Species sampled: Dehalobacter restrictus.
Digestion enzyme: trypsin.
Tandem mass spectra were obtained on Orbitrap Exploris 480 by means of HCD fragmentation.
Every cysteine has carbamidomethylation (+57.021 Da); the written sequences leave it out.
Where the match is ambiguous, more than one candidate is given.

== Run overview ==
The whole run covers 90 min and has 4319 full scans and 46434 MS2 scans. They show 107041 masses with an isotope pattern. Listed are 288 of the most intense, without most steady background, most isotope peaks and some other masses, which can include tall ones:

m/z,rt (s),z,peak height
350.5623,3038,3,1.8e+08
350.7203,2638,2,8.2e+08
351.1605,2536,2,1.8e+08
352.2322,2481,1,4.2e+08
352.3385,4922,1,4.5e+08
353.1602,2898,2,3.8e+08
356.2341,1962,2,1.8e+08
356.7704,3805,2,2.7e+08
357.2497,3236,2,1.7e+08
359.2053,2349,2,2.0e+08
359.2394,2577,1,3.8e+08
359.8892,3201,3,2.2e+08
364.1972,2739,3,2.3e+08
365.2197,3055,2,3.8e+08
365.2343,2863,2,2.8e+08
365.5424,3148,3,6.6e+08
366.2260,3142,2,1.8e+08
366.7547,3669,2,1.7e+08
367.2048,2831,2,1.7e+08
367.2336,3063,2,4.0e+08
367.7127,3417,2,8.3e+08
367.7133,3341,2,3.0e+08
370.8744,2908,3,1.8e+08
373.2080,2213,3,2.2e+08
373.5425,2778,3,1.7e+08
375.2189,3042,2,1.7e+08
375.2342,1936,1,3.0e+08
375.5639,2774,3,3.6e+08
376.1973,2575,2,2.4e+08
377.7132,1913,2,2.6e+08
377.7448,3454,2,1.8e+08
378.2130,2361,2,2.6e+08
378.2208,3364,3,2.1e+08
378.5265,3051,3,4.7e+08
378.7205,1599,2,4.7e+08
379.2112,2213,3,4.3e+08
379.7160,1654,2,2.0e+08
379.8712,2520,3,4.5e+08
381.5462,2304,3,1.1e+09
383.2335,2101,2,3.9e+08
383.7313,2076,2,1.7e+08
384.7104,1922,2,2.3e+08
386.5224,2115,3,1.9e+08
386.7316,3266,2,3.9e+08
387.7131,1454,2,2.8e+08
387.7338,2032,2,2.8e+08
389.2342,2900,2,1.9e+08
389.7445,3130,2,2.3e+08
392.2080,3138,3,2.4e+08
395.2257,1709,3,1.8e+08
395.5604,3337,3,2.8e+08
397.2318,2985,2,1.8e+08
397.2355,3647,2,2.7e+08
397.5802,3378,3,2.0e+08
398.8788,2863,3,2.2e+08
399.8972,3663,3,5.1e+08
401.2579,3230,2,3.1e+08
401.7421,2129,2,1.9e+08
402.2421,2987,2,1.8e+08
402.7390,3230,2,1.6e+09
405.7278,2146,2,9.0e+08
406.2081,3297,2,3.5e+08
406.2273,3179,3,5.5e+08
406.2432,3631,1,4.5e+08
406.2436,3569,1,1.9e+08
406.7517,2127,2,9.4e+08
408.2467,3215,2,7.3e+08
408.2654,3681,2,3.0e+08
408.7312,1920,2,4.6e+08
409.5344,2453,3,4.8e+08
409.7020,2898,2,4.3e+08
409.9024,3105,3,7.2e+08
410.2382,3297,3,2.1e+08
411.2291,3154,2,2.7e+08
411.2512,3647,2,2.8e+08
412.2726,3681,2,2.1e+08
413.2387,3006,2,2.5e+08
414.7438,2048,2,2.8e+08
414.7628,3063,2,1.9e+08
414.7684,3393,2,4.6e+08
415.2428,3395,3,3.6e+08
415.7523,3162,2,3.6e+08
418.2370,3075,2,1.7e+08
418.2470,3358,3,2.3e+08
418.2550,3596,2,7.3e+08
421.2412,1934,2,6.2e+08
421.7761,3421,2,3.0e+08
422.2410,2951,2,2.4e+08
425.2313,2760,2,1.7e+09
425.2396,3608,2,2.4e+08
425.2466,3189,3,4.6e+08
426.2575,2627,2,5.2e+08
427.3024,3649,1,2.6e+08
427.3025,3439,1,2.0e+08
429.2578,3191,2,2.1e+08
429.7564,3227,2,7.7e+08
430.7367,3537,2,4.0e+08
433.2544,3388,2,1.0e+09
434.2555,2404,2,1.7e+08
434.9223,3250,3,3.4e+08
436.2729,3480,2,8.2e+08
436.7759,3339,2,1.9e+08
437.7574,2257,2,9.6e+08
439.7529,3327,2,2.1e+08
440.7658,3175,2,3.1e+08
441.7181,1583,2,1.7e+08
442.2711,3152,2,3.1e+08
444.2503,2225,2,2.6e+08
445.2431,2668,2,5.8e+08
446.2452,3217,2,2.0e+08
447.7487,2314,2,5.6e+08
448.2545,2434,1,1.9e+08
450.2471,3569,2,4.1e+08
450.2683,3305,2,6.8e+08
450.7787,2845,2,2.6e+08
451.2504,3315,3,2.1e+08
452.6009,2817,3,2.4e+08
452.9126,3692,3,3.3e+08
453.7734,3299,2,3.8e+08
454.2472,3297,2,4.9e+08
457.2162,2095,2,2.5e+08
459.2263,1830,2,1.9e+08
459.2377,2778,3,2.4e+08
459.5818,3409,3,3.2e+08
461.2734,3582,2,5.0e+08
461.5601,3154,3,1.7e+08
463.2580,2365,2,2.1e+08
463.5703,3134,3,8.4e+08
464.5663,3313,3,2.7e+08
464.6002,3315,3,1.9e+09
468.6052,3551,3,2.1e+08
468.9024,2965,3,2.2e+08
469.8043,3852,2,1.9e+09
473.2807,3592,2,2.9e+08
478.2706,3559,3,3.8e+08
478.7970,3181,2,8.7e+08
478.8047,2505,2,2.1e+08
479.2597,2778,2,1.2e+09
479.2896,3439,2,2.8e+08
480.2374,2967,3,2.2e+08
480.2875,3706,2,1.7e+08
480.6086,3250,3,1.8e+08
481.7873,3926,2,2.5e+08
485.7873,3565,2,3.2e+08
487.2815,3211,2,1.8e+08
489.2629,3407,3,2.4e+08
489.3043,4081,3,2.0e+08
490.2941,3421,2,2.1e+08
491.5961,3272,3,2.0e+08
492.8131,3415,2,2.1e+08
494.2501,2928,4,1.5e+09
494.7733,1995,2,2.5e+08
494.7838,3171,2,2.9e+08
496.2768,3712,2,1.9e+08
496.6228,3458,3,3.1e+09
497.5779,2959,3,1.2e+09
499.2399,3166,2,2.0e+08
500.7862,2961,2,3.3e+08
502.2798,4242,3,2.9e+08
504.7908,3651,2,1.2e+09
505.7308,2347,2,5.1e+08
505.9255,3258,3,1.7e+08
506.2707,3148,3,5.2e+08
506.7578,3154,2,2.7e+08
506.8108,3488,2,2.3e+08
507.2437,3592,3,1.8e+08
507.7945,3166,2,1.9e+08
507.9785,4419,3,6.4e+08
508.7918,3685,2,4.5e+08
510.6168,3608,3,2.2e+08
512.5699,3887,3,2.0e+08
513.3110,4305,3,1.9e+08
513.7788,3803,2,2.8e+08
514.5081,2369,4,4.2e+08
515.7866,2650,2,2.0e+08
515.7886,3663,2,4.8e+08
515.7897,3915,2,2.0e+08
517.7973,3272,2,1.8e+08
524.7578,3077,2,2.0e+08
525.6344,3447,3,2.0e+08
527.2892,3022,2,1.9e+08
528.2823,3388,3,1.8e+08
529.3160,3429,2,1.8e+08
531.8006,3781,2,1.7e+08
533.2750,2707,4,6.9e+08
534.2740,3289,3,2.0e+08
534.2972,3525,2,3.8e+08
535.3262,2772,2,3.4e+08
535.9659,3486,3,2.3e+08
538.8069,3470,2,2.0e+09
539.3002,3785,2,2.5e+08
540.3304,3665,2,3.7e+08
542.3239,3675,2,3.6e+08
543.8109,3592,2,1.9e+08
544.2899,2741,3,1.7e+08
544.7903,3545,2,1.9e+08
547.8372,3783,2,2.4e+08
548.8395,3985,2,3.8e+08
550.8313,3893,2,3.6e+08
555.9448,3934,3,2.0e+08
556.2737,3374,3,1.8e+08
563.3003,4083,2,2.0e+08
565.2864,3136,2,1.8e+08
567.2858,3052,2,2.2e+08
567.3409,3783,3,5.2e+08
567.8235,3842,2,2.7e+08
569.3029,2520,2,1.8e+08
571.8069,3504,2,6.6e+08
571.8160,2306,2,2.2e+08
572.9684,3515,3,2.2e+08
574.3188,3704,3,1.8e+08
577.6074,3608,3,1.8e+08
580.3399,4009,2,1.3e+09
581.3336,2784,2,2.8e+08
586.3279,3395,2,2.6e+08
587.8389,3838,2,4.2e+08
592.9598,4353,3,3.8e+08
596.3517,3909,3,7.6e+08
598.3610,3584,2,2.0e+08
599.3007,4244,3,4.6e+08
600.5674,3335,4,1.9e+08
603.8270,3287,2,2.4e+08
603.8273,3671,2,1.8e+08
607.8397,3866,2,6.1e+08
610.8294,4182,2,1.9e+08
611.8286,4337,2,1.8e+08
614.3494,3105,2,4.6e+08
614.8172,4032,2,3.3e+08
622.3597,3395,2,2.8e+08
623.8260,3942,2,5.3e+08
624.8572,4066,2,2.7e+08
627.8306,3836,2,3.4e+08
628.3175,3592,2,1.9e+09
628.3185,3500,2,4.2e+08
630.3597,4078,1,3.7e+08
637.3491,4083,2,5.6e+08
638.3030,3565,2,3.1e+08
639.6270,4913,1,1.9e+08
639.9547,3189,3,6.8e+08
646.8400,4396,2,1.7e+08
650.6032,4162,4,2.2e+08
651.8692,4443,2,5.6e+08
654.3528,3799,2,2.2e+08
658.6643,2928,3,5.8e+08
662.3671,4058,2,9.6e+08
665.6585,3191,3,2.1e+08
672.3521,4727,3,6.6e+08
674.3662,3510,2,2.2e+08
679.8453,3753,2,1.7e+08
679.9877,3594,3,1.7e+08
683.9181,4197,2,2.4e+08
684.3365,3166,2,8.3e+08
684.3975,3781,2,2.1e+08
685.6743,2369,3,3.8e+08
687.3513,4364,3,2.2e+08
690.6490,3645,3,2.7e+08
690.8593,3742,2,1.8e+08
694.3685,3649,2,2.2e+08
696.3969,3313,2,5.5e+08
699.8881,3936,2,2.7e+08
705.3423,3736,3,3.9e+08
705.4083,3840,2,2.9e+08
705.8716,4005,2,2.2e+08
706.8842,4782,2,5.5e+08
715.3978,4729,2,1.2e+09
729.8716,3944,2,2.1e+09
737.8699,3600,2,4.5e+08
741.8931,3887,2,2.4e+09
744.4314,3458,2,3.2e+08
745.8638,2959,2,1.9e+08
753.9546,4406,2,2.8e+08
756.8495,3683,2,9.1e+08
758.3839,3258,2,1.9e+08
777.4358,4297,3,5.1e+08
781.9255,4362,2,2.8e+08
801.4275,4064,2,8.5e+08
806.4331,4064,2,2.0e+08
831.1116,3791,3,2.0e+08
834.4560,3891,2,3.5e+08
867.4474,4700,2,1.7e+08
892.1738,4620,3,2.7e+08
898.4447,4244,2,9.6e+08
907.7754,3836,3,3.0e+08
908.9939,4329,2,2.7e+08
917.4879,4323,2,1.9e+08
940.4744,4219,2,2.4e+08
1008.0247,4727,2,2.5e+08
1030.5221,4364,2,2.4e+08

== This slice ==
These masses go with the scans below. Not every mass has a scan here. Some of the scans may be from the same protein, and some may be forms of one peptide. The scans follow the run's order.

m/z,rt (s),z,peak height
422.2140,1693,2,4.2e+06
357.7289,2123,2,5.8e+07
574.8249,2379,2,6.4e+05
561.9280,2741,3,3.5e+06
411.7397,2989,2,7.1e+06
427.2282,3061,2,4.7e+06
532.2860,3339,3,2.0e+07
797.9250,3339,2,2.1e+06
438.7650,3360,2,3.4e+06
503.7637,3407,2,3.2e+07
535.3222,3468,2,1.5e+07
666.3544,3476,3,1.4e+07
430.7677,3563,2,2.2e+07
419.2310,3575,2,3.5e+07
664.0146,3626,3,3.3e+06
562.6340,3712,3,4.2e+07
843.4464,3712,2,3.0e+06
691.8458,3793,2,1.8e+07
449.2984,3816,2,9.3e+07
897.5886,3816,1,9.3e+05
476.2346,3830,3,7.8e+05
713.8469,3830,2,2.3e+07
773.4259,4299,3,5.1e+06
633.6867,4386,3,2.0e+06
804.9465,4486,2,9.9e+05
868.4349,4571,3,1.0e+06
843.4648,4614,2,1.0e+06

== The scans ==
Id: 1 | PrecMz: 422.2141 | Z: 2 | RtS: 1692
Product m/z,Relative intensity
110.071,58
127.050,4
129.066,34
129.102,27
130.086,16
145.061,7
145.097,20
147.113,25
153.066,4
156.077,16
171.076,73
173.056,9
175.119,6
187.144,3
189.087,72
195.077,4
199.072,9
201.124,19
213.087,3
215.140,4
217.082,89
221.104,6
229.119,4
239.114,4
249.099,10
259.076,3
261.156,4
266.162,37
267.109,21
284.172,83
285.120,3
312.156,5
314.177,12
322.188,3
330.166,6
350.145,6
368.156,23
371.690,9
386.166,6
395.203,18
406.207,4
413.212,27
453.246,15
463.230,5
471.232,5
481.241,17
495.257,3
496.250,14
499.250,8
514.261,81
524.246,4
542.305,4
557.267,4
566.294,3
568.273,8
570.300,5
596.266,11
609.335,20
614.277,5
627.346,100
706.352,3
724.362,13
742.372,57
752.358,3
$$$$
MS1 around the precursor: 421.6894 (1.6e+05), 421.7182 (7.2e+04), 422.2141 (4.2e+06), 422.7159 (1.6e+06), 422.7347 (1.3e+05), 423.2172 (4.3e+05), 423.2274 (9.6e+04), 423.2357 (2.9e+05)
Top hit: TDLTEHK
Confidence: 0.99
Matched peaks: y1 (147.113), y2 (284.172), y3 (413.212), y4 (514.261), y5 (627.346), y5++ (314.177), y6 (742.372), y6++ (371.690), b2 (217.082), b3 (330.166), y1-H2O (129.102), y1-NH3 (130.086), y2-H2O (266.162), y3-H2O (395.203), y4-H2O (496.250), y5-H2O (609.335), y6-H2O (724.362), b2-H2O (199.072), b3-H2O (312.156), a2 (189.087), int LT-CO (187.144), int DL-CO (201.124), int LT (215.140), int DL (229.119), int EH-CO (239.114), int EH-H2O (249.099), int EH (267.109), int TEH-H2O (350.145), int TEH (368.156), int LTEH (481.241), H immonium (110.071)

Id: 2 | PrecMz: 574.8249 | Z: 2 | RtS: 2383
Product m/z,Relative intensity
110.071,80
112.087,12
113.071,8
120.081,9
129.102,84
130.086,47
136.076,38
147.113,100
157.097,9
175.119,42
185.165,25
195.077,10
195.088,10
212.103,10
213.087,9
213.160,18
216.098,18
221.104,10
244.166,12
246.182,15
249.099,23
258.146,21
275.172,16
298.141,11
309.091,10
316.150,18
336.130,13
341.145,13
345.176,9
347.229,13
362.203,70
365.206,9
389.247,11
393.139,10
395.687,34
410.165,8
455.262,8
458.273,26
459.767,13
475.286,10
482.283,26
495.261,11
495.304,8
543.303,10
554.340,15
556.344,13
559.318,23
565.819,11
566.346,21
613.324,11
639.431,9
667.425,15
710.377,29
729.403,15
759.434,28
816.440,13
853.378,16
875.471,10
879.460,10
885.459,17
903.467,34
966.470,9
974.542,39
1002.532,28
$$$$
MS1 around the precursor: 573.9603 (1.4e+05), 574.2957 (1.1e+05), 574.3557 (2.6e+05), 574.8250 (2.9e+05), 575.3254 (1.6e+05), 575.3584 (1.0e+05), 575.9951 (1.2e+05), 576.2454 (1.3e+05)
Top hit: RIPQAYSSVK
Confidence: 0.99
Matched peaks: y1 (147.113), y2 (246.182), y8 (879.460), b4 (495.304), b5 (566.346), b6 (729.403), b6++ (365.206), b7 (816.440), b8 (903.467), b9 (1002.532), y1-H2O (129.102), y1-NH3 (130.086), y9-H2O (974.542), b8-H2O (885.459), a8 (875.471), precursor-H2O++ (565.819), R-NH3 immonium (112.087), Y immonium (136.076)

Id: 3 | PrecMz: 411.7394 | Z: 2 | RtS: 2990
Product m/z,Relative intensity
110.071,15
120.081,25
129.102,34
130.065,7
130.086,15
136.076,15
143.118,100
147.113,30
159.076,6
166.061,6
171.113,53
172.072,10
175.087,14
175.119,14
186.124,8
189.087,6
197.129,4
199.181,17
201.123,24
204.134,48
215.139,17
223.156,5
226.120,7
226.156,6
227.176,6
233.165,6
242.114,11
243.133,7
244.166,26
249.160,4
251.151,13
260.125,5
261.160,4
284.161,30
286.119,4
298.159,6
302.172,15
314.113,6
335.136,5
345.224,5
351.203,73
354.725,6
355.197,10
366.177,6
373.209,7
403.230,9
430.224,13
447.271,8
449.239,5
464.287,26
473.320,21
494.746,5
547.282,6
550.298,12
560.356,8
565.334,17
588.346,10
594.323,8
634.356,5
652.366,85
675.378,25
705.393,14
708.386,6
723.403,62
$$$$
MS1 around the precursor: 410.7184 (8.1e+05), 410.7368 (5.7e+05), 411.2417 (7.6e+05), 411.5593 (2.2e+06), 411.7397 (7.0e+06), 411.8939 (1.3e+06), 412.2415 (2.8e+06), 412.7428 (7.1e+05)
Top hit: VASTLFGK
Confidence: 0.99
Matched peaks: y1 (147.113), y2 (204.134), y3 (351.203), y4 (464.287), y5 (565.334), y6 (652.366), y7 (723.403), b2 (171.113), y1-H2O (129.102), y1-NH3 (130.086), y2-H2O (186.124), y6-H2O (634.356), y7-H2O (705.393), a2 (143.118), precursor-NH3++ (403.230), int AS (159.076), int ST (189.087), int TL-H2O (197.129), int TL (215.139), int LF-CO (233.165), int AST-H2O (242.114), int AST (260.125), int LF (261.160), int STL-H2O (284.161), int STL (302.172), int ASTL (373.209), int STLF (449.239), F immonium (120.081)

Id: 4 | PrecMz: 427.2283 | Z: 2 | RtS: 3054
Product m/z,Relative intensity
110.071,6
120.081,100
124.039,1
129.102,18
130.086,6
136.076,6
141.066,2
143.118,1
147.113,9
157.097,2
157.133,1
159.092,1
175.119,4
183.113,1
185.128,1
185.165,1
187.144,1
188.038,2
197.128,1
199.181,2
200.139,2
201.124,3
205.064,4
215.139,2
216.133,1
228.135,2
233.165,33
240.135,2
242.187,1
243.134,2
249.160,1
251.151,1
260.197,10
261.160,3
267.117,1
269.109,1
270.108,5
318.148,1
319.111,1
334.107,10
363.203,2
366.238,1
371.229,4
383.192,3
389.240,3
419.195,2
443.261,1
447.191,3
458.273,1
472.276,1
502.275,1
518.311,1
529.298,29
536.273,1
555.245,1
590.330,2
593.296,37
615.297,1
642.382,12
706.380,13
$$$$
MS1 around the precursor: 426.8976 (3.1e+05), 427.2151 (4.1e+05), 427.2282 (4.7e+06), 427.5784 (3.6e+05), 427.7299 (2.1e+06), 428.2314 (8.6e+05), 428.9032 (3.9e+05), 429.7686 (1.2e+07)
Top hit: FLGM[Oxidation]ELK
Confidence: 0.99
Matched peaks: y1 (147.113), y2 (260.197), y3 (389.240), y4 (536.273), y5 (593.296), y6 (706.380), b2 (261.160), y1-H2O (129.102), y1-NH3 (130.086), y2-H2O (242.187), y3-H2O (371.229), y4-CH4SO (472.276), y5-CH4SO (529.298), y6-CH4SO (642.382), a2 (233.165), int GM[Oxidation] (205.064), int EL-CO (215.139), int EL (243.134), int LGM[Oxidation] (318.148), int GM[Oxidation]E (334.107), int LGM[Oxidation]E (447.191), F immonium (120.081)

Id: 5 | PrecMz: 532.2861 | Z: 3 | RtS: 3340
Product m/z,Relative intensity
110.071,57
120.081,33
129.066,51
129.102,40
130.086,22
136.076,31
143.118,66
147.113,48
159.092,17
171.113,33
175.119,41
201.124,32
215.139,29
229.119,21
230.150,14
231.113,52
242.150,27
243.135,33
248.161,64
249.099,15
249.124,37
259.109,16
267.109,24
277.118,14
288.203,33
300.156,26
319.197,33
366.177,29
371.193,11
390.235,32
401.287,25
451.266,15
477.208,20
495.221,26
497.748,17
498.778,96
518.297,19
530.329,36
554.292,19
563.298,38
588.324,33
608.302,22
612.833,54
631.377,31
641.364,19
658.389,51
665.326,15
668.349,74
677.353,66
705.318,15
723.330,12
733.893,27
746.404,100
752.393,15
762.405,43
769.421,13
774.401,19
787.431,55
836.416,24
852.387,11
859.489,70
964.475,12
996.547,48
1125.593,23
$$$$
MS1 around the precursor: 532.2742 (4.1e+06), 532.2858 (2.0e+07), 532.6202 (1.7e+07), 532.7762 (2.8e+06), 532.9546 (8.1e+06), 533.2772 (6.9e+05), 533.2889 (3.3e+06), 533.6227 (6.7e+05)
Top hit: AGLEVEHIDIQAATK
Confidence: 0.99
Matched peaks: y1 (147.113), y2 (248.161), y3 (319.197), y4 (390.235), y5 (518.297), y6 (631.377), y7 (746.404), y8 (859.489), y9 (996.547), y9++ (498.778), y10 (1125.593), y10++ (563.298), y11++ (612.833), y12++ (677.353), y13++ (733.893), y14++ (762.405), b2 (129.066), b3 (242.150), b4 (371.193), b9 (964.475), y1-H2O (129.102), y1-NH3 (130.086), y2-H2O (230.150), y10-H2O++ (554.292), y12-H2O++ (668.349), int GL-CO (143.118), int GL (171.113), int EV-CO (201.124), int LE-CO (215.139), int EV (229.119), int LE (243.135), int EH-H2O (249.099), int EH (267.109), int GLE (300.156), int VEH (366.177), int EVEH (495.221), H immonium (110.071)
Looks chimeric with: EFEQELLR (2+, m/z 532.28): y1 (175.119), b2 (277.118), y2 (288.203), y3 (401.287), y4 (530.329), y5 (658.389), y6 (787.431)

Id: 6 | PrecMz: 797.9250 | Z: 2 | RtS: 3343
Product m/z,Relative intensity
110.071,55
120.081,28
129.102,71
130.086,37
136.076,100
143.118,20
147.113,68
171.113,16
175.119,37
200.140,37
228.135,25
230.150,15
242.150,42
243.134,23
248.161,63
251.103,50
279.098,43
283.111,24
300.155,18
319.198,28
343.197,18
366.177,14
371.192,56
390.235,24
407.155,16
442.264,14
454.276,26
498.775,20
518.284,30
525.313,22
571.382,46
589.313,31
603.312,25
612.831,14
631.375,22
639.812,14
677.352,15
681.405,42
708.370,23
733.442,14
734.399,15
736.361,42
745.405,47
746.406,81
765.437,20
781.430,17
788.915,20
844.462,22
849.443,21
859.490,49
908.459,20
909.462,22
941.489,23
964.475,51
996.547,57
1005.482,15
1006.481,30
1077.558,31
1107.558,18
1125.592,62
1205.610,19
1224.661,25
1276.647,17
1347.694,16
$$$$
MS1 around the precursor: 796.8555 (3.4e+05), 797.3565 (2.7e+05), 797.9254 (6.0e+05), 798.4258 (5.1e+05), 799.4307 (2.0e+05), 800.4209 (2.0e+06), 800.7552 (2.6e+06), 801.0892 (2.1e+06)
Same neutral mass as scan 5, in a different charge state and at about the same time. Recurring here: that scan's y6, y7, y8, y9, y9++, y10, y11++ and y12++.
Top hit: AGLEVEHIDIQAATK
Confidence: 0.99
Matched peaks: y1 (147.113), y2 (248.161), y3 (319.198), y4 (390.235), y6 (631.375), y7 (746.406), y8 (859.490), y9 (996.547), y9++ (498.775), y10 (1125.592), y11 (1224.661), y11++ (612.831), y12++ (677.352), b3 (242.150), b4 (371.192), b7 (736.361), b8 (849.443), b9 (964.475), b10 (1077.558), b11 (1205.610), b11++ (603.312), b12 (1276.647), b13 (1347.694), y1-H2O (129.102), y1-NH3 (130.086), y2-H2O (230.150), a4 (343.197), a7 (708.370), precursor-H2O++ (788.915), int GL-CO (143.118), int GL (171.113), int LE (243.134), int GLE (300.155), int VEH (366.177), H immonium (110.071)

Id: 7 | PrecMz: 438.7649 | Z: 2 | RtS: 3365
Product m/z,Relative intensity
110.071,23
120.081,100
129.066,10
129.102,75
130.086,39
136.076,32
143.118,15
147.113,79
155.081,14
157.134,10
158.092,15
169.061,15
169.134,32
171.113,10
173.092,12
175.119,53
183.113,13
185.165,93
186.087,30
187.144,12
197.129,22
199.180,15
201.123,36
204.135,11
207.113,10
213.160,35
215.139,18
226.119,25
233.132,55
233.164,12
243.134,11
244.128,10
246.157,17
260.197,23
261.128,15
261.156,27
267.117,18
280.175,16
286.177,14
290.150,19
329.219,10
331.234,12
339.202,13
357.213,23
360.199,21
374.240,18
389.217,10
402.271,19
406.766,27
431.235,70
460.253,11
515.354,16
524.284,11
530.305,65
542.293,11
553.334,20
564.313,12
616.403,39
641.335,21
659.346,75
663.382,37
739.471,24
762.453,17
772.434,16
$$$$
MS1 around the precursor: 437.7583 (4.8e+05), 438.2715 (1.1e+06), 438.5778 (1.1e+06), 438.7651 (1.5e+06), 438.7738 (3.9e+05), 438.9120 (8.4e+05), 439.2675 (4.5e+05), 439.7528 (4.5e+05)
Top hit: M[Oxidation]LTLAAIK
Confidence: 0.99
Matched peaks: y1 (147.113), y2 (260.197), y3 (331.234), y4 (402.271), y5 (515.354), y6 (616.403), b2 (261.128), y1-H2O (129.102), y1-NH3 (130.086), b2-CH4SO (197.129), b6-CH4SO (553.334), a2 (233.132), precursor-CH4SO++ (406.766)

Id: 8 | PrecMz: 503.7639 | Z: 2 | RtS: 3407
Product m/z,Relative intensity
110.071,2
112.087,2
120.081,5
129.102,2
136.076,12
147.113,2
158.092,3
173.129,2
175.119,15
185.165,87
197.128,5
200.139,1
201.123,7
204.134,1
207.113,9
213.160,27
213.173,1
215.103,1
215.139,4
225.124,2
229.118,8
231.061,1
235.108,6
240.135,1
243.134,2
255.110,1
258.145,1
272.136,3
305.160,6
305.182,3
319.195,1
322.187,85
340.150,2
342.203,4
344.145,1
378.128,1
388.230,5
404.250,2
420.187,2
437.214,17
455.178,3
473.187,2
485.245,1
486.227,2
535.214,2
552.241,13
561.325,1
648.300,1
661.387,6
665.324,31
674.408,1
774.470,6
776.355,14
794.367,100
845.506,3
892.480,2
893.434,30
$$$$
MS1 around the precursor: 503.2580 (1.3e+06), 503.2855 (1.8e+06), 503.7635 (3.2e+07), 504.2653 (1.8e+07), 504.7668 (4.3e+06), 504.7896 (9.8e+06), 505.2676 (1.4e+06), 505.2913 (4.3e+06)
Top hit: IVEIDDFR
Confidence: 0.99
Matched peaks: y1 (175.119), y2 (322.187), y3 (437.214), y4 (552.241), y5 (665.324), y6 (794.367), y7 (893.434), b2 (213.160), b3 (342.203), y1-NH3 (158.092), y2-NH3 (305.160), y3-NH3 (420.187), y4-NH3 (535.214), y5-NH3 (648.300), y6-H2O (776.355), a2 (185.165), int EI-CO (215.139), int EI-H2O (225.124), int VE (229.118), int DD (231.061), int EI (243.134), int IDD (344.145), int DDF (378.128), int EIDD (473.187), R-NH3 immonium (112.087), F immonium (120.081)
Looks chimeric with: ISMLLETAK (2+, m/z 503.29): y1 (147.113), b2 (201.123), y3 (319.195), y5 (561.325), y6 (674.408), y8 (892.480)

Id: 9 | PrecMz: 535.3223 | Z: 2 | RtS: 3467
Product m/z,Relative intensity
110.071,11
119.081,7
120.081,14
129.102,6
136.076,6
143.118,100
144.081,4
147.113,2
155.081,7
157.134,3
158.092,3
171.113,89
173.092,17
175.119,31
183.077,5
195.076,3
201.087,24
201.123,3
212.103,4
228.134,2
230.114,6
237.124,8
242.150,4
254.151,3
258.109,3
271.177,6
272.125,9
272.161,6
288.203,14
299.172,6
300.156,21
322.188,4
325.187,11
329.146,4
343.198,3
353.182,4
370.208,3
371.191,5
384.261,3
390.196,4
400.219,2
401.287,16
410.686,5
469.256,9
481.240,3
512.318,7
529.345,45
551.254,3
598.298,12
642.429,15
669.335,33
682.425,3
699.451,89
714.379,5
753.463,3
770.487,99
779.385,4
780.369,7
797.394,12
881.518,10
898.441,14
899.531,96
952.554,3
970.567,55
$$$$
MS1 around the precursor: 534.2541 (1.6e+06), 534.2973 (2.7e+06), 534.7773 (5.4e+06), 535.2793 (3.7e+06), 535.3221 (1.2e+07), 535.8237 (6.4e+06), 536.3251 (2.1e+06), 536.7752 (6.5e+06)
Top hit: VAEAGIQLLR
Confidence: 0.99
Matched peaks: y1 (175.119), y2 (288.203), y3 (401.287), y4 (529.345), y5 (642.429), y6 (699.451), y7 (770.487), y8 (899.531), y9 (970.567), b2 (171.113), b3 (300.156), b4 (371.191), y1-NH3 (158.092), y2-NH3 (271.177), y3-NH3 (384.261), y4-NH3 (512.318), y6-NH3 (682.425), y7-NH3 (753.463), y8-H2O (881.518), y9-H2O (952.554), b4-H2O (353.182), a2 (143.118), a3 (272.161), a4 (343.198), int AE-CO (173.092), int AE-H2O (183.077), int AE (201.087), int IQ (242.150), int EAG (258.109), int AEA (272.125), int GIQ (299.172), int AEAG (329.146), int AGIQ (370.208)

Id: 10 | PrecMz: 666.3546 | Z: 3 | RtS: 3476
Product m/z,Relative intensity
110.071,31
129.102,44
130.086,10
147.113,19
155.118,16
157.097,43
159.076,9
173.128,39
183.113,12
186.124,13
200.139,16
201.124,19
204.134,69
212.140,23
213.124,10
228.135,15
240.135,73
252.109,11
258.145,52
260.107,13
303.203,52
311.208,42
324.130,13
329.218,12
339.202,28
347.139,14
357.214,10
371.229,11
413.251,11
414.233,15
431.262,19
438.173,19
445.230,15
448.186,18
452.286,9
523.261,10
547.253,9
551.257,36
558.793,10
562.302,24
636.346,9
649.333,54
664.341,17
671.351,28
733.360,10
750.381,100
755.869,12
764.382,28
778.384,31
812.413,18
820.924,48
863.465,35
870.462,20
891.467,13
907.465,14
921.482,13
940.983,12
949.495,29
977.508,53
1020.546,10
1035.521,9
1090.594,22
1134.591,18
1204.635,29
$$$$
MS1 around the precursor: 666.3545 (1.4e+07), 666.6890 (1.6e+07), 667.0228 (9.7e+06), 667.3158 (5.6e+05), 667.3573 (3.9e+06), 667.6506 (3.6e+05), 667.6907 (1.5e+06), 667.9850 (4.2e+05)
Top hit: VGTVLGEHNINITSMQVGK
Confidence: 0.99
Matched peaks: y1 (147.113), y2 (204.134), y3 (303.203), y4 (431.262), y5 (562.302), y6 (649.333), y7 (750.381), y8 (863.465), y9 (977.508), y10 (1090.594), y11 (1204.635), y12++ (671.351), y14++ (764.382), y15++ (820.924), y16++ (870.462), y18++ (949.495), b2 (157.097), b3 (258.145), b4 (357.214), b9 (907.465), b10 (1020.546), b11 (1134.591), y1-NH3 (130.086), y2-H2O (186.124), y4-H2O (413.251), y4-NH3 (414.233), y7-NH3 (733.360), y14-NH3++ (755.869), y15-NH3++ (812.413), y18-NH3++ (940.983), b3-H2O (240.135), b4-H2O (339.202), b5-H2O (452.286), b9-H2O++ (445.230), b11-H2O++ (558.793), a2 (129.102), a4 (329.218), int GT (159.076), int TV-CO (173.128), int TV-H2O (183.113), int NI-CO (200.139), int TV (201.124), int NI (228.135), int HN (252.109), int MQ (260.107), int GEH (324.130), int SMQ (347.139), int GTVL (371.229), int GEHN (438.173), int TSMQ (448.186), H immonium (110.071)

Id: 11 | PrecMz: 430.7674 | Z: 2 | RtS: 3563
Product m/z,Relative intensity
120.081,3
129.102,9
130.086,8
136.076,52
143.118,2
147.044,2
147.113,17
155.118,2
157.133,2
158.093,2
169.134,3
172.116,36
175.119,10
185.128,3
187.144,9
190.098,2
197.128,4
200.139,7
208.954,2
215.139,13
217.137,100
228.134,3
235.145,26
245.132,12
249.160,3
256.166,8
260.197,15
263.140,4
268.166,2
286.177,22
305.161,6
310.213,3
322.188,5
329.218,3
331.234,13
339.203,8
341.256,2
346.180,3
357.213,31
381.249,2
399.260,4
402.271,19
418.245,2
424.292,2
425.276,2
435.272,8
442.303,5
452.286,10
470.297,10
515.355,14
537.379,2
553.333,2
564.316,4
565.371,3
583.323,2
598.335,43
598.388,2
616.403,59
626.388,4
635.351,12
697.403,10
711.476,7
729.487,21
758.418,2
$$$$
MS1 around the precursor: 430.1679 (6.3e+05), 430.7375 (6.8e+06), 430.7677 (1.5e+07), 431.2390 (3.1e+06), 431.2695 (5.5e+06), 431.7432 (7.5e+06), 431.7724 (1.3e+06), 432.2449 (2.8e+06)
Compared with scan 7, the neutral mass is about 16.00 Da lighter. Shared peaks include scan 7's y1, y2, y3, y4, y5 and y6. Moved by the same mass: scan 7's b2 to 245.132.
Top hit: MLTLAAIK
Confidence: 0.99
Matched peaks: y1 (147.113), y2 (260.197), y3 (331.234), y4 (402.271), y5 (515.355), y6 (616.403), y7 (729.487), b2 (245.132), b3 (346.180), y1-H2O (129.102), y1-NH3 (130.086), y6-H2O (598.388), y7-H2O (711.476), b6-H2O (583.323), a2 (217.137), int LA-CO (157.133), int LA (185.128), int LT-CO (187.144), int LT-H2O (197.128), int LT (215.139), int LAA (256.166), int TLA-H2O (268.166), int TLA (286.177), int TLAA (357.213), int LTLA (399.260)

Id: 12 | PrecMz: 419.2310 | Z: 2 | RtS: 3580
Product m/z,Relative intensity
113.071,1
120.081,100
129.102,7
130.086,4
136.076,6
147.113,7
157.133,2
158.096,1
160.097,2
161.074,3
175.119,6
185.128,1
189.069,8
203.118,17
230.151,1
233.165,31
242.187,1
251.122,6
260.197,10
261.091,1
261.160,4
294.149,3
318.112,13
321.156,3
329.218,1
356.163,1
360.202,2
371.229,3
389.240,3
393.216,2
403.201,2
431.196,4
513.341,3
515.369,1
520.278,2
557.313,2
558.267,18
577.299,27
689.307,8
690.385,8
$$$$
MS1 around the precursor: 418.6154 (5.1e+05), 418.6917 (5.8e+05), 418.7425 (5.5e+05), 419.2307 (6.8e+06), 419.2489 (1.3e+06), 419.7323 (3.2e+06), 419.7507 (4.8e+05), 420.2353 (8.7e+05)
Against scan 4, this peptide measures about 15.99 Da lighter. Recurring here: that scan's b2, y1, y2 and y3. Moved by the same mass: that scan's y4 to 520.278, y5 to 577.299, y6 to 690.385.
Top hit: FLGMELK
Confidence: 0.99
Matched peaks: y1 (147.113), y2 (260.197), y3 (389.240), y4 (520.278), y5 (577.299), y6 (690.385), b2 (261.160), y1-H2O (129.102), y1-NH3 (130.086), y2-H2O (242.187), y3-H2O (371.229), a2 (233.165), int GM-CO (161.074), int GM (189.069), int ME (261.091), int GME (318.112), int LGME (431.196), F immonium (120.081)

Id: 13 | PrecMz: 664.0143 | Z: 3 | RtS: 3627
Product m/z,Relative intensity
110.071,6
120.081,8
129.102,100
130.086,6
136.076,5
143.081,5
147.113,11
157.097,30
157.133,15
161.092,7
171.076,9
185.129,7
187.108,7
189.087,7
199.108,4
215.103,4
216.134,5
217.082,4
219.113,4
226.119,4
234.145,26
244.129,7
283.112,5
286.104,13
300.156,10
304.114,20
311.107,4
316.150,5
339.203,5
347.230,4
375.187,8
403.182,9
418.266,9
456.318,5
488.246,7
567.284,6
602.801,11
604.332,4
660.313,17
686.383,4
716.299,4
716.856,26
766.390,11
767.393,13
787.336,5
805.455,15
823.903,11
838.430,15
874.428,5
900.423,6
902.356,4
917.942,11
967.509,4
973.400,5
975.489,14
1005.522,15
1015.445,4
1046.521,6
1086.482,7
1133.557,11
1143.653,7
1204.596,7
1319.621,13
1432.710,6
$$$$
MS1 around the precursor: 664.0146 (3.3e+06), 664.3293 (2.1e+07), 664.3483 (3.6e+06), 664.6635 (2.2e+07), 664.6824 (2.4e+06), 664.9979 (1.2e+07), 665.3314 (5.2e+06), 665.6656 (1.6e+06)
Top hit: ALDAFAEEPLQPDHPLVK
Confidence: 0.90
Matched peaks: y1 (147.113), y4 (456.318), y7 (805.455), y10 (1143.653), b2 (185.129), b3 (300.156), y1-H2O (129.102), y1-NH3 (130.086), a2 (157.133), H immonium (110.071), F immonium (120.081)

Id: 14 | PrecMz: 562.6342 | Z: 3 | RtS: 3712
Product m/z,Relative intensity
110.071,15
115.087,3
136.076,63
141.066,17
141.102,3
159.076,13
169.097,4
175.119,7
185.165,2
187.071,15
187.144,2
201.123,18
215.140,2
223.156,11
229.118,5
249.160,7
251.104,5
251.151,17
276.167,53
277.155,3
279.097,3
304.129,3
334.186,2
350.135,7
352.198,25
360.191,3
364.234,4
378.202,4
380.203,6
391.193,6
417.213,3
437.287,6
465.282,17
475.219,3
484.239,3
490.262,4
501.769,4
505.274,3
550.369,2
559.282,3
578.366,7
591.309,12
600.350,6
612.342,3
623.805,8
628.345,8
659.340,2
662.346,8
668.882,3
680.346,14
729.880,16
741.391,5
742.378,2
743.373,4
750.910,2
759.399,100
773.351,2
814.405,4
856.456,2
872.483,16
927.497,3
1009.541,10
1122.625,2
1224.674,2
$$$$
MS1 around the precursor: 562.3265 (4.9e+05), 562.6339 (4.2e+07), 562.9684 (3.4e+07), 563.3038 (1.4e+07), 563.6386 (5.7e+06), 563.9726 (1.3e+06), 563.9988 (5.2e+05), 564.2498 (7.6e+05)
Top hit: ADYLTLHIPATVDTR
Confidence: 0.99
Matched peaks: y1 (175.119), y2 (276.167), y3 (391.193), y4 (490.262), y5 (591.309), y6 (662.346), y7 (759.399), y7++ (380.203), y8 (872.483), y9 (1009.541), y9++ (505.274), y10 (1122.625), y11++ (612.342), y12++ (668.882), b2 (187.071), b3 (350.135), b7 (814.405), b8 (927.497), y7-H2O (741.391), y7-NH3 (742.378), b6-H2O (659.340), a2 (159.076), int PA-CO (141.102), int PA (169.097), int LT-CO (187.144), int TV (201.123), int LT (215.140), int LH-CO (223.156), int YL-CO (249.160), int DY-CO (251.104), int LH (251.151), int YL (277.155), int DY (279.097), int TLH-H2O (334.186), int TLH (352.198), int YLT-H2O (360.191), int LHI (364.234), int YLT (378.202), int LTLH (465.282), int PATVD (484.239), H immonium (110.071), Y immonium (136.076)

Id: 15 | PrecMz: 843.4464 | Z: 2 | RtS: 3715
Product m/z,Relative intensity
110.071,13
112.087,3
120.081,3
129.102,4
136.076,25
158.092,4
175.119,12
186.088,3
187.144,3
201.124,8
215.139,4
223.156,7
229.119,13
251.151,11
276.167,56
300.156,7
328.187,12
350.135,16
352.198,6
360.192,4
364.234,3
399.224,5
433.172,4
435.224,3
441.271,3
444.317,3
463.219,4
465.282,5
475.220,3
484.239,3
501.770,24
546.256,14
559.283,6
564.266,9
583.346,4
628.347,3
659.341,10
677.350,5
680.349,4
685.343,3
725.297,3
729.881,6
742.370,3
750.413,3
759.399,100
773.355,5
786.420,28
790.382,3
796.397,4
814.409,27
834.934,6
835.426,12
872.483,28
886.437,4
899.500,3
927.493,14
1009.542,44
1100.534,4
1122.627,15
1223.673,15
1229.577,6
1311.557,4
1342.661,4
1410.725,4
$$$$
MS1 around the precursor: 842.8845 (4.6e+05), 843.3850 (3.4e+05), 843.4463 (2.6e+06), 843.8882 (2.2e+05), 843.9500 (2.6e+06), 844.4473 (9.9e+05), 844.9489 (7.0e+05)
The same neutral mass as scan 14, at another charge and at about the same time. The peaks in common include scan 14's b7, b8, y1, y2, y7, y8, y9 and y10.
Top hit: ADYLTLHIPATVDTR
Confidence: 0.99
Matched peaks: y1 (175.119), y2 (276.167), y7 (759.399), y8 (872.483), y9 (1009.542), y10 (1122.627), y11 (1223.673), y13++ (750.413), b3 (350.135), b4 (463.219), b5 (564.266), b6 (677.350), b7 (814.409), b8 (927.493), b13 (1410.725), y1-NH3 (158.092), y7-NH3 (742.370), b5-H2O (546.256), b6-H2O (659.341), b7-H2O (796.397), a4 (435.224), a7 (786.420), a8 (899.500), precursor-NH3++ (834.934), int LT-CO (187.144), int TV (201.124), int LT (215.139), int LH-CO (223.156), int LH (251.151), int TLH (352.198), int LHI (364.234), int LTLH (465.282), int PATVD (484.239), H immonium (110.071), R-NH3 immonium (112.087), Y immonium (136.076)

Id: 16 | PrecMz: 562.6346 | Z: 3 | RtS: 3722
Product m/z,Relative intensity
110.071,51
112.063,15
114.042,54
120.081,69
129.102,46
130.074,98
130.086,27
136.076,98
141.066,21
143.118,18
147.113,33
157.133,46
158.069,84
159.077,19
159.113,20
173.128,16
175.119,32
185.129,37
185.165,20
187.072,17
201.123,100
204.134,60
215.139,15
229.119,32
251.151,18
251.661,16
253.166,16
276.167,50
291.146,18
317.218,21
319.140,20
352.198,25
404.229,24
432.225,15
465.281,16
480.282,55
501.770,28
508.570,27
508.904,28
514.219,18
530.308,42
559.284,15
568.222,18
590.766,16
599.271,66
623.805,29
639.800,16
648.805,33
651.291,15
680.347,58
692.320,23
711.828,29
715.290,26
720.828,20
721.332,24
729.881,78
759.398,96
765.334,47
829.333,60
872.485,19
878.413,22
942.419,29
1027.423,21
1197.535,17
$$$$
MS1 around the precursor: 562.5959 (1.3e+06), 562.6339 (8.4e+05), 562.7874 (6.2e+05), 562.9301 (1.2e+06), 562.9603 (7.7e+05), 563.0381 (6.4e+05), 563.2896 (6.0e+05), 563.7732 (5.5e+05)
Same precursor as scan 14 and at about the same time. Recurring here: scan 14's b2, y1, y2, y7 and y8.
Top hit: ADYLTLHIPATVDTR
Confidence: 0.90
Matched peaks: y1 (175.119), y2 (276.167), y7 (759.398), y8 (872.485), b2 (187.072), y2-NH3++ (130.074), a2 (159.077), int TLH (352.198), int LTLH (465.281), H immonium (110.071), Y immonium (136.076)

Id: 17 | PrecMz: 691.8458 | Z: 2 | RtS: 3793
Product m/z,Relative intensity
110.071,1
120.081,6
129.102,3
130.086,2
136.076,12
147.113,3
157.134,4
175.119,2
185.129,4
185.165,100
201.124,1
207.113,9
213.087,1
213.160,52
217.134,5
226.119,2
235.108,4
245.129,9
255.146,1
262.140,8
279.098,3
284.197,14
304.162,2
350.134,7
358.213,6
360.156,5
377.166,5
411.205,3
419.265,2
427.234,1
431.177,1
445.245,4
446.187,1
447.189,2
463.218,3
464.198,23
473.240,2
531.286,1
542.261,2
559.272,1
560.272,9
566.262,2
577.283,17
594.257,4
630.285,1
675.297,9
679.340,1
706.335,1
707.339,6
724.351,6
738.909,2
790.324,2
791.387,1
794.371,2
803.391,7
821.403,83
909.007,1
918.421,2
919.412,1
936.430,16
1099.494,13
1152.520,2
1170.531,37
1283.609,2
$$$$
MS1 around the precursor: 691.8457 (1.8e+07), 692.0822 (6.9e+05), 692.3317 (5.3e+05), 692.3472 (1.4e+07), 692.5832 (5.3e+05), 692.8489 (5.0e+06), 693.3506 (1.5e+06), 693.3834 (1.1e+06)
Top hit: VIAYDPFLSDDK
Confidence: 0.99
Matched peaks: y1 (147.113), y2 (262.140), y3 (377.166), y4 (464.198), y5 (577.283), y6 (724.351), y7 (821.403), y7++ (411.205), y8 (936.430), y9 (1099.494), y10 (1170.531), y11 (1283.609), b2 (213.160), b3 (284.197), y1-H2O (129.102), y1-NH3 (130.086), y4-H2O (446.187), y5-H2O (559.272), y6-H2O (706.335), y7-H2O (803.391), y8-H2O (918.421), y8-NH3 (919.412), y10-H2O (1152.520), a2 (185.165), int IA-CO (157.134), int IA (185.129), int LS (201.124), int AY-CO (207.113), int DP (213.087), int PF-CO (217.134), int AY (235.108), int PF (245.129), int YD (279.098), int AYD (350.134), int PFL (358.213), int DPF (360.156), int LSDD (431.177), int PFLS (445.245), int AYDP (447.189), int IAYD (463.218), int DPFL (473.240), int PFLSD (560.272), int PFLSDD (675.297), F immonium (120.081), Y immonium (136.076)

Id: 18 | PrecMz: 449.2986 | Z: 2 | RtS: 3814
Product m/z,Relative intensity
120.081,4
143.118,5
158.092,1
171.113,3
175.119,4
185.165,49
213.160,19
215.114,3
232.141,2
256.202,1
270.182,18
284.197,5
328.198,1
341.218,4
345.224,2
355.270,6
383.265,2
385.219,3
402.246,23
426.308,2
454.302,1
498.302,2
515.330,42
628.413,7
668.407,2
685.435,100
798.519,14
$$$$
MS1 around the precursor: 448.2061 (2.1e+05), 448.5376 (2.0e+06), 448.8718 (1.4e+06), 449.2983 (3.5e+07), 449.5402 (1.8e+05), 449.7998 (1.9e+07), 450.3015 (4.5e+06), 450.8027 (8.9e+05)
Top hit: VLGIIGLGR
Confidence: 0.99
Matched peaks: y1 (175.119), y2 (232.141), y3 (345.224), y4 (402.246), y5 (515.330), y6 (628.413), y7 (685.435), y8 (798.519), b2 (213.160), b3 (270.182), b4 (383.265), y1-NH3 (158.092), y2-NH3 (215.114), y3-NH3 (328.198), y4-NH3 (385.219), y5-NH3 (498.302), y7-NH3 (668.407), a2 (185.165), a4 (355.270), int LG-CO (143.118), int LG (171.113), int LGI (284.197), int GIIG (341.218)

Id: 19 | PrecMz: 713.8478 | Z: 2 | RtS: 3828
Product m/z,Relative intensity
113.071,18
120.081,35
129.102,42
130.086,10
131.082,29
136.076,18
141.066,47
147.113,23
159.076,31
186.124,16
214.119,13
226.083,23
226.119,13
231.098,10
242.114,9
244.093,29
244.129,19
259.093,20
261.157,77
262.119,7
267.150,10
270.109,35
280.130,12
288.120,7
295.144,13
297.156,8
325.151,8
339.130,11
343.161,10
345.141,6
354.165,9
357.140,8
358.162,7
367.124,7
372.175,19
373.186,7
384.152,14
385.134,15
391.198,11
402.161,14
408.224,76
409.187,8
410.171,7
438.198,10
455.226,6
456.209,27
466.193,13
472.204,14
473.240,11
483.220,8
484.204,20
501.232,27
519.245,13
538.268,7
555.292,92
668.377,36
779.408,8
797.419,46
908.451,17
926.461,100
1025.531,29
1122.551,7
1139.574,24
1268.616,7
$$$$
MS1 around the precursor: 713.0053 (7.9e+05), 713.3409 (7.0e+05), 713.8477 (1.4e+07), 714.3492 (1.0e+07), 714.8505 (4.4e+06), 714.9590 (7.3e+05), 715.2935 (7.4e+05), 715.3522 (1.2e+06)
Top hit: GTENVEEIFFNK
Confidence: 0.99
Matched peaks: y1 (147.113), y2 (261.157), y3 (408.224), y4 (555.292), y5 (668.377), y6 (797.419), y7 (926.461), y8 (1025.531), y9 (1139.574), y10 (1268.616), b2 (159.076), b3 (288.120), b4 (402.161), b5 (501.232), y1-H2O (129.102), y1-NH3 (130.086), y2-NH3 (244.129), y3-NH3 (391.198), y4-NH3 (538.268), y6-H2O (779.408), y7-H2O (908.451), y7-NH3++ (455.226), y9-NH3 (1122.551), b2-H2O (141.066), b3-H2O (270.109), b4-H2O (384.152), b4-NH3 (385.134), b5-H2O (483.220), b5-NH3 (484.204), a2 (131.082), int NV-CO (186.124), int NV (214.119), int EN-H2O (226.083), int TE (231.098), int EN (244.093), int EE (259.093), int FN (262.119), int FF-CO (267.150), int FF (295.144), int ENV-H2O (325.151), int ENV (343.161), int TEN (345.141), int EEI-H2O (354.165), int VEE (358.162), int EEI (372.175), int FFN (409.187), int ENVE (472.204), int EEIF (519.245), F immonium (120.081)

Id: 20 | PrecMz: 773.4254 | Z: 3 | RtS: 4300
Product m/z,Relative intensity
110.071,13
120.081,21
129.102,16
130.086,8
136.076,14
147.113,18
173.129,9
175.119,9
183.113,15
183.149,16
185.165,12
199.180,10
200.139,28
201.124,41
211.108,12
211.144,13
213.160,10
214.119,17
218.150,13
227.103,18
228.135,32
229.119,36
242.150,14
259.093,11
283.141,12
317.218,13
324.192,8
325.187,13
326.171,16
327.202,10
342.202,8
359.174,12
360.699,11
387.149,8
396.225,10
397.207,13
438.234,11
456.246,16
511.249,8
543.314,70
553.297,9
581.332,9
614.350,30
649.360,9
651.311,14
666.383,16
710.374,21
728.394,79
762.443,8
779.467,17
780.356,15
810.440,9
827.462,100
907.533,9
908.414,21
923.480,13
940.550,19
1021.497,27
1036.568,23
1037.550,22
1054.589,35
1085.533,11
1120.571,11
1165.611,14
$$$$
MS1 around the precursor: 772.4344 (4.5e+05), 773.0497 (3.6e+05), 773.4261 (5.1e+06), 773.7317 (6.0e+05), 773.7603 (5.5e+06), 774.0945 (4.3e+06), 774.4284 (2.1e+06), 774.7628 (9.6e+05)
Top hit: EVLNPILQEEVNIVNAPEVAK
Confidence: 0.99
Matched peaks: y1 (147.113), y2 (218.150), y3 (317.218), y5 (543.314), y6 (614.350), y7 (728.394), y8 (827.462), y9 (940.550), y10 (1054.589), b2 (229.119), b3 (342.202), b4 (456.246), b5 (553.297), b6 (666.383), b7 (779.467), b8 (907.533), b9 (1036.568), b10 (1165.611), y1-H2O (129.102), y1-NH3 (130.086), y2-H2O (200.139), y8-NH3 (810.440), b2-H2O (211.108), b3-H2O (324.192), b4-H2O (438.234), b6-NH3 (649.360), b7-NH3 (762.443), a2 (201.124), int PI-CO (183.149), int VL-CO (185.165), int PI (211.144), int VL (213.160), int VN (214.119), int PE (227.103), int LN (228.135), int LQ (242.150), int EE (259.093), int NAP (283.141), int LNP (325.187), int PEV (326.171), int VLN (327.202), int QEE (387.149), int APEV (397.207), int PILQE (581.332), int PILQEE (710.374)

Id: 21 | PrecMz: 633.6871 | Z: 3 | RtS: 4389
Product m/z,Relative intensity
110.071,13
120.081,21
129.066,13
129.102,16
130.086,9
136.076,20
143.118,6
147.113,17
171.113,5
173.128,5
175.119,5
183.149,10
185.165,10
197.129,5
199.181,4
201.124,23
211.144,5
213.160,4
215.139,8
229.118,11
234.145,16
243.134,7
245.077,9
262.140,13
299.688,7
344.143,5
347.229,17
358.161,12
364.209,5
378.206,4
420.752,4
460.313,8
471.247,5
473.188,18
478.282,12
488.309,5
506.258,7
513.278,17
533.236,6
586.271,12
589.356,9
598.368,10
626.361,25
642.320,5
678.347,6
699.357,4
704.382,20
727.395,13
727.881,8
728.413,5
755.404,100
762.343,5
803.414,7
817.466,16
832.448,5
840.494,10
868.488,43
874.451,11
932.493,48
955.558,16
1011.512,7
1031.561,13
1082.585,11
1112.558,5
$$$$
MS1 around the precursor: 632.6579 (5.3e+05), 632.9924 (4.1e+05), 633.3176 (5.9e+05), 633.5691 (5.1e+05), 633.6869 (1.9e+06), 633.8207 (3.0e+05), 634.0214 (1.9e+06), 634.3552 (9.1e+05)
Top hit: GRELGIELVDLDEILSK
Confidence: 0.99
Matched peaks: y1 (147.113), y2 (234.145), y3 (347.229), y4 (460.313), y5 (589.356), y6 (704.382), y7 (817.466), y8 (932.493), y9 (1031.561), b5 (513.278), b6 (626.361), b7 (755.404), b7++ (378.206), b8 (868.488), b10 (1082.585), y1-H2O (129.102), y1-NH3 (130.086), a6 (598.368), a8 (840.494), int LG-CO (143.118), int LG (171.113), int LS-CO (173.128), int LV-CO (185.165), int LS (201.124), int LV (213.160), int EL-CO (215.139), int DL (229.118), int EL (243.134), int DE (245.077), int DLD (344.143), int LDE (358.161), int LDEI (471.247), int DLDE (473.188)

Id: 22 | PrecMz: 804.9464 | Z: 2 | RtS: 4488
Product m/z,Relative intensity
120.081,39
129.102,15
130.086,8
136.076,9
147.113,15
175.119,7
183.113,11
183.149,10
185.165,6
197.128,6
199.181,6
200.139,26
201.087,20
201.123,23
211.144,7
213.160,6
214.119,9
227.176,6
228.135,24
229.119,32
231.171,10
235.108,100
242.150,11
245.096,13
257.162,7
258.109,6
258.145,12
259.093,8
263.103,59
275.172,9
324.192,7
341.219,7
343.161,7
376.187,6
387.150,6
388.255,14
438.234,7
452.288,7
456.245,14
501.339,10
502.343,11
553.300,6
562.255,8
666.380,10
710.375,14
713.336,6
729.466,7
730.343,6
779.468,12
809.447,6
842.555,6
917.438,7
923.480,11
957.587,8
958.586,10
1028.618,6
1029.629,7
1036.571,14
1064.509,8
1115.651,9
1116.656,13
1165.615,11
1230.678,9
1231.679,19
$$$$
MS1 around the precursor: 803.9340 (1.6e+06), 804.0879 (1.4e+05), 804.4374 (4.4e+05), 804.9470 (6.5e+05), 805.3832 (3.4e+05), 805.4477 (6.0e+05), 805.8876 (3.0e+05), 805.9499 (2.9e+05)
Against scan 20, the neutral mass is about 709.38 Da lighter. Recurring here: that scan's b2, b4, b5, b6, b7, b9 and b10. Shifted by that mass: that scan's y9 to 231.171 (y2 here).
Top hit: EVLNPILQEEVNIV
Confidence: 0.99
Matched peaks: y2 (231.171), b2 (229.119), b4 (456.245), b5 (553.300), b6 (666.380), b7 (779.468), b9 (1036.571), b10 (1165.615), y2-H2O (213.160), b3-H2O (324.192), b4-H2O (438.234), a2 (201.123)

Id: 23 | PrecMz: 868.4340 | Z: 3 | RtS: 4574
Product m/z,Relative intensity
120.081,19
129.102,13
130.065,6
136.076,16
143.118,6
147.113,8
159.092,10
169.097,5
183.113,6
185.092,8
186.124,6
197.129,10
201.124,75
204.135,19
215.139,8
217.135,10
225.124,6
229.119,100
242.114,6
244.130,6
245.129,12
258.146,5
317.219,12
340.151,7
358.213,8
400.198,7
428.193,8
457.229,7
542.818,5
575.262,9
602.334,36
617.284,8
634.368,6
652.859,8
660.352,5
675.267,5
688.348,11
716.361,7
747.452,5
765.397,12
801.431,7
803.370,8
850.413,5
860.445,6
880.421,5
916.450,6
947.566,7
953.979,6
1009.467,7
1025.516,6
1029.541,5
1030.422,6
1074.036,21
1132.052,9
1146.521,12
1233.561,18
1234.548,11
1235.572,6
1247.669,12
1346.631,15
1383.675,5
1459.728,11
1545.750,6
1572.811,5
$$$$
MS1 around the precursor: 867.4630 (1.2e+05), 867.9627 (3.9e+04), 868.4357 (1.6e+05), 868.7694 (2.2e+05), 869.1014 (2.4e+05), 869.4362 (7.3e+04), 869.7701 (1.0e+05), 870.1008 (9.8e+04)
Top hit: VEIDPSGWFLLISHEDYPGMIGK
Confidence: 0.99
Matched peaks: y1 (147.113), y2 (204.135), y3 (317.219), y6 (602.334), y7 (765.397), y8 (880.421), y9 (1009.467), y10 (1146.521), y11 (1233.561), y11++ (617.284), y12 (1346.631), y13 (1459.728), y14 (1572.811), y15++ (860.445), y18++ (1025.516), y19++ (1074.036), b2 (229.119), b4 (457.229), y1-H2O (129.102), y2-H2O (186.124), a2 (201.124), int PS (185.092), int PSG (242.114), int PSGW (428.193), int PSGWF (575.262), int PSGWFL (688.348), F immonium (120.081), Y immonium (136.076), W immonium (159.092)

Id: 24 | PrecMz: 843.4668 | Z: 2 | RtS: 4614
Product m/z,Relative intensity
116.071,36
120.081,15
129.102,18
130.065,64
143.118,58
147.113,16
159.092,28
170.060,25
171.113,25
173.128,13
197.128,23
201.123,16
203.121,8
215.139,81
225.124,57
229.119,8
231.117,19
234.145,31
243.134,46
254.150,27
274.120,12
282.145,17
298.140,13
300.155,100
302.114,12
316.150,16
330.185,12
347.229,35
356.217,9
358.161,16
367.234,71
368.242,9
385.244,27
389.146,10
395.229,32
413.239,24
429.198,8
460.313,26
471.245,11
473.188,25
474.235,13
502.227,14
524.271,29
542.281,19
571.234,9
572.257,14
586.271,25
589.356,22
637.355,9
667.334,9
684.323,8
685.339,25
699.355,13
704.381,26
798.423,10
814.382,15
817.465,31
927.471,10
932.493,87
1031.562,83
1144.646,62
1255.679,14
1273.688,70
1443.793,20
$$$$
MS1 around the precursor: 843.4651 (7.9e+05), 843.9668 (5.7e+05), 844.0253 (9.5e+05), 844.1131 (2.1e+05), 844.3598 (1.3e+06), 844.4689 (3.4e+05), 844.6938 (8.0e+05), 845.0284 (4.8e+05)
Compared with scan 21, this peptide measures about 213.12 Da lighter. Shared peaks include that scan's y2, y3, y4, y5, y6, y7, y8 and y9. Moved by the same mass: that scan's b5 to 300.155 (b3 here), b6 to 413.239 (b4 here), b7 to 542.281 (b5 here).
Top hit: ELGIELVDLDEILSK
Confidence: 0.99
Matched peaks: y1 (147.113), y2 (234.145), y3 (347.229), y4 (460.313), y5 (589.356), y6 (704.381), y7 (817.465), y8 (932.493), y9 (1031.562), y10 (1144.646), y11 (1273.688), y13 (1443.793), b2 (243.134), b3 (300.155), b4 (413.239), b5 (542.281), y1-H2O (129.102), y11-H2O (1255.679), b2-H2O (225.124), b3-H2O (282.145), b4-H2O (395.229), b5-H2O (524.271), a2 (215.139), a4 (385.244), int LG-CO (143.118), int LG (171.113), int LS-CO (173.128), int LS (201.123), int DL (229.119), int IEL (356.217), int LDE (358.161), int LDEI (471.245), int DLDE (473.188)

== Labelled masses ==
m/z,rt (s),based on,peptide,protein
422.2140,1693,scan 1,TDLTEHK,D-3-phosphoglycerate dehydrogenase (A0A857DFX1)
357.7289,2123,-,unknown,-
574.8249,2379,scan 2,RIPQAYSSVK,D-3-phosphoglycerate dehydrogenase (A0A857DFX1)
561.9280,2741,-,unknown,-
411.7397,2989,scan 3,VASTLFGK,D-3-phosphoglycerate dehydrogenase (A0A857DFX1)
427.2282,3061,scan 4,FLGM[Oxidation]ELK,D-3-phosphoglycerate dehydrogenase (A0A857DFX1)
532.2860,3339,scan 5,AGLEVEHIDIQAATK,D-3-phosphoglycerate dehydrogenase (A0A857DFX1)
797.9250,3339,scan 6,AGLEVEHIDIQAATK,D-3-phosphoglycerate dehydrogenase (A0A857DFX1)
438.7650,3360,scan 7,M[Oxidation]LTLAAIK,D-3-phosphoglycerate dehydrogenase (A0A857DFX1)
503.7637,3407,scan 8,IVEIDDFR,D-3-phosphoglycerate dehydrogenase (A0A857DFX1)
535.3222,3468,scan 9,VAEAGIQLLR,D-3-phosphoglycerate dehydrogenase (A0A857DFX1)
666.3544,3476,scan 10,VGTVLGEHNINITSMQVGK,D-3-phosphoglycerate dehydrogenase (A0A857DFX1)
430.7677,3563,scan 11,MLTLAAIK,D-3-phosphoglycerate dehydrogenase (A0A857DFX1)
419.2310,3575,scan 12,FLGMELK,D-3-phosphoglycerate dehydrogenase (A0A857DFX1)
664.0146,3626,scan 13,ALDAFAEEPLQPDHPLVK,D-3-phosphoglycerate dehydrogenase (A0A857DFX1)
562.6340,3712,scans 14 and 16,ADYLTLHIPATVDTR,D-3-phosphoglycerate dehydrogenase (A0A857DFX1)
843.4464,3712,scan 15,ADYLTLHIPATVDTR,D-3-phosphoglycerate dehydrogenase (A0A857DFX1)
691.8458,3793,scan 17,VIAYDPFLSDDK,D-3-phosphoglycerate dehydrogenase (A0A857DFX1)
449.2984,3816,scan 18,VLGIIGLGR,D-3-phosphoglycerate dehydrogenase (A0A857DFX1)
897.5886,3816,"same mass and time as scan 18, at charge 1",VLGIIGLGR,D-3-phosphoglycerate dehydrogenase (A0A857DFX1)
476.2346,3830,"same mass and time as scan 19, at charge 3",GTENVEEIFFNK,D-3-phosphoglycerate dehydrogenase (A0A857DFX1)
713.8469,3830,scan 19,GTENVEEIFFNK,D-3-phosphoglycerate dehydrogenase (A0A857DFX1)
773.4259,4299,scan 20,EVLNPILQEEVNIVNAPEVAK,D-3-phosphoglycerate dehydrogenase (A0A857DFX1)
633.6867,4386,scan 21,GRELGIELVDLDEILSK,D-3-phosphoglycerate dehydrogenase (A0A857DFX1)
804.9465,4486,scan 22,EVLNPILQEEVNIV,D-3-phosphoglycerate dehydrogenase (A0A857DFX1)
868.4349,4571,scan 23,VEIDPSGWFLLISHEDYPGMIGK,D-3-phosphoglycerate dehydrogenase (A0A857DFX1)
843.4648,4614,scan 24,ELGIELVDLDEILSK,D-3-phosphoglycerate dehydrogenase (A0A857DFX1)

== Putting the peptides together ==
- Scans 1, 2, 3, 4, 5, 6, 7, 8, 9, 10, 11, 12, 13, 14, 15, 16, 17, 18, 19, 20, 21, 22, 23 and 24: 19 peptides of D-3-phosphoglycerate dehydrogenase (GQ588_05740, A0A857DFX1). These scans cover residues 9-18, 69-83, 113-122, 131-137, 140-148, 164-207, 251-268, 363-391, 418-432, 437-486 and 516-527 of its 530 residues.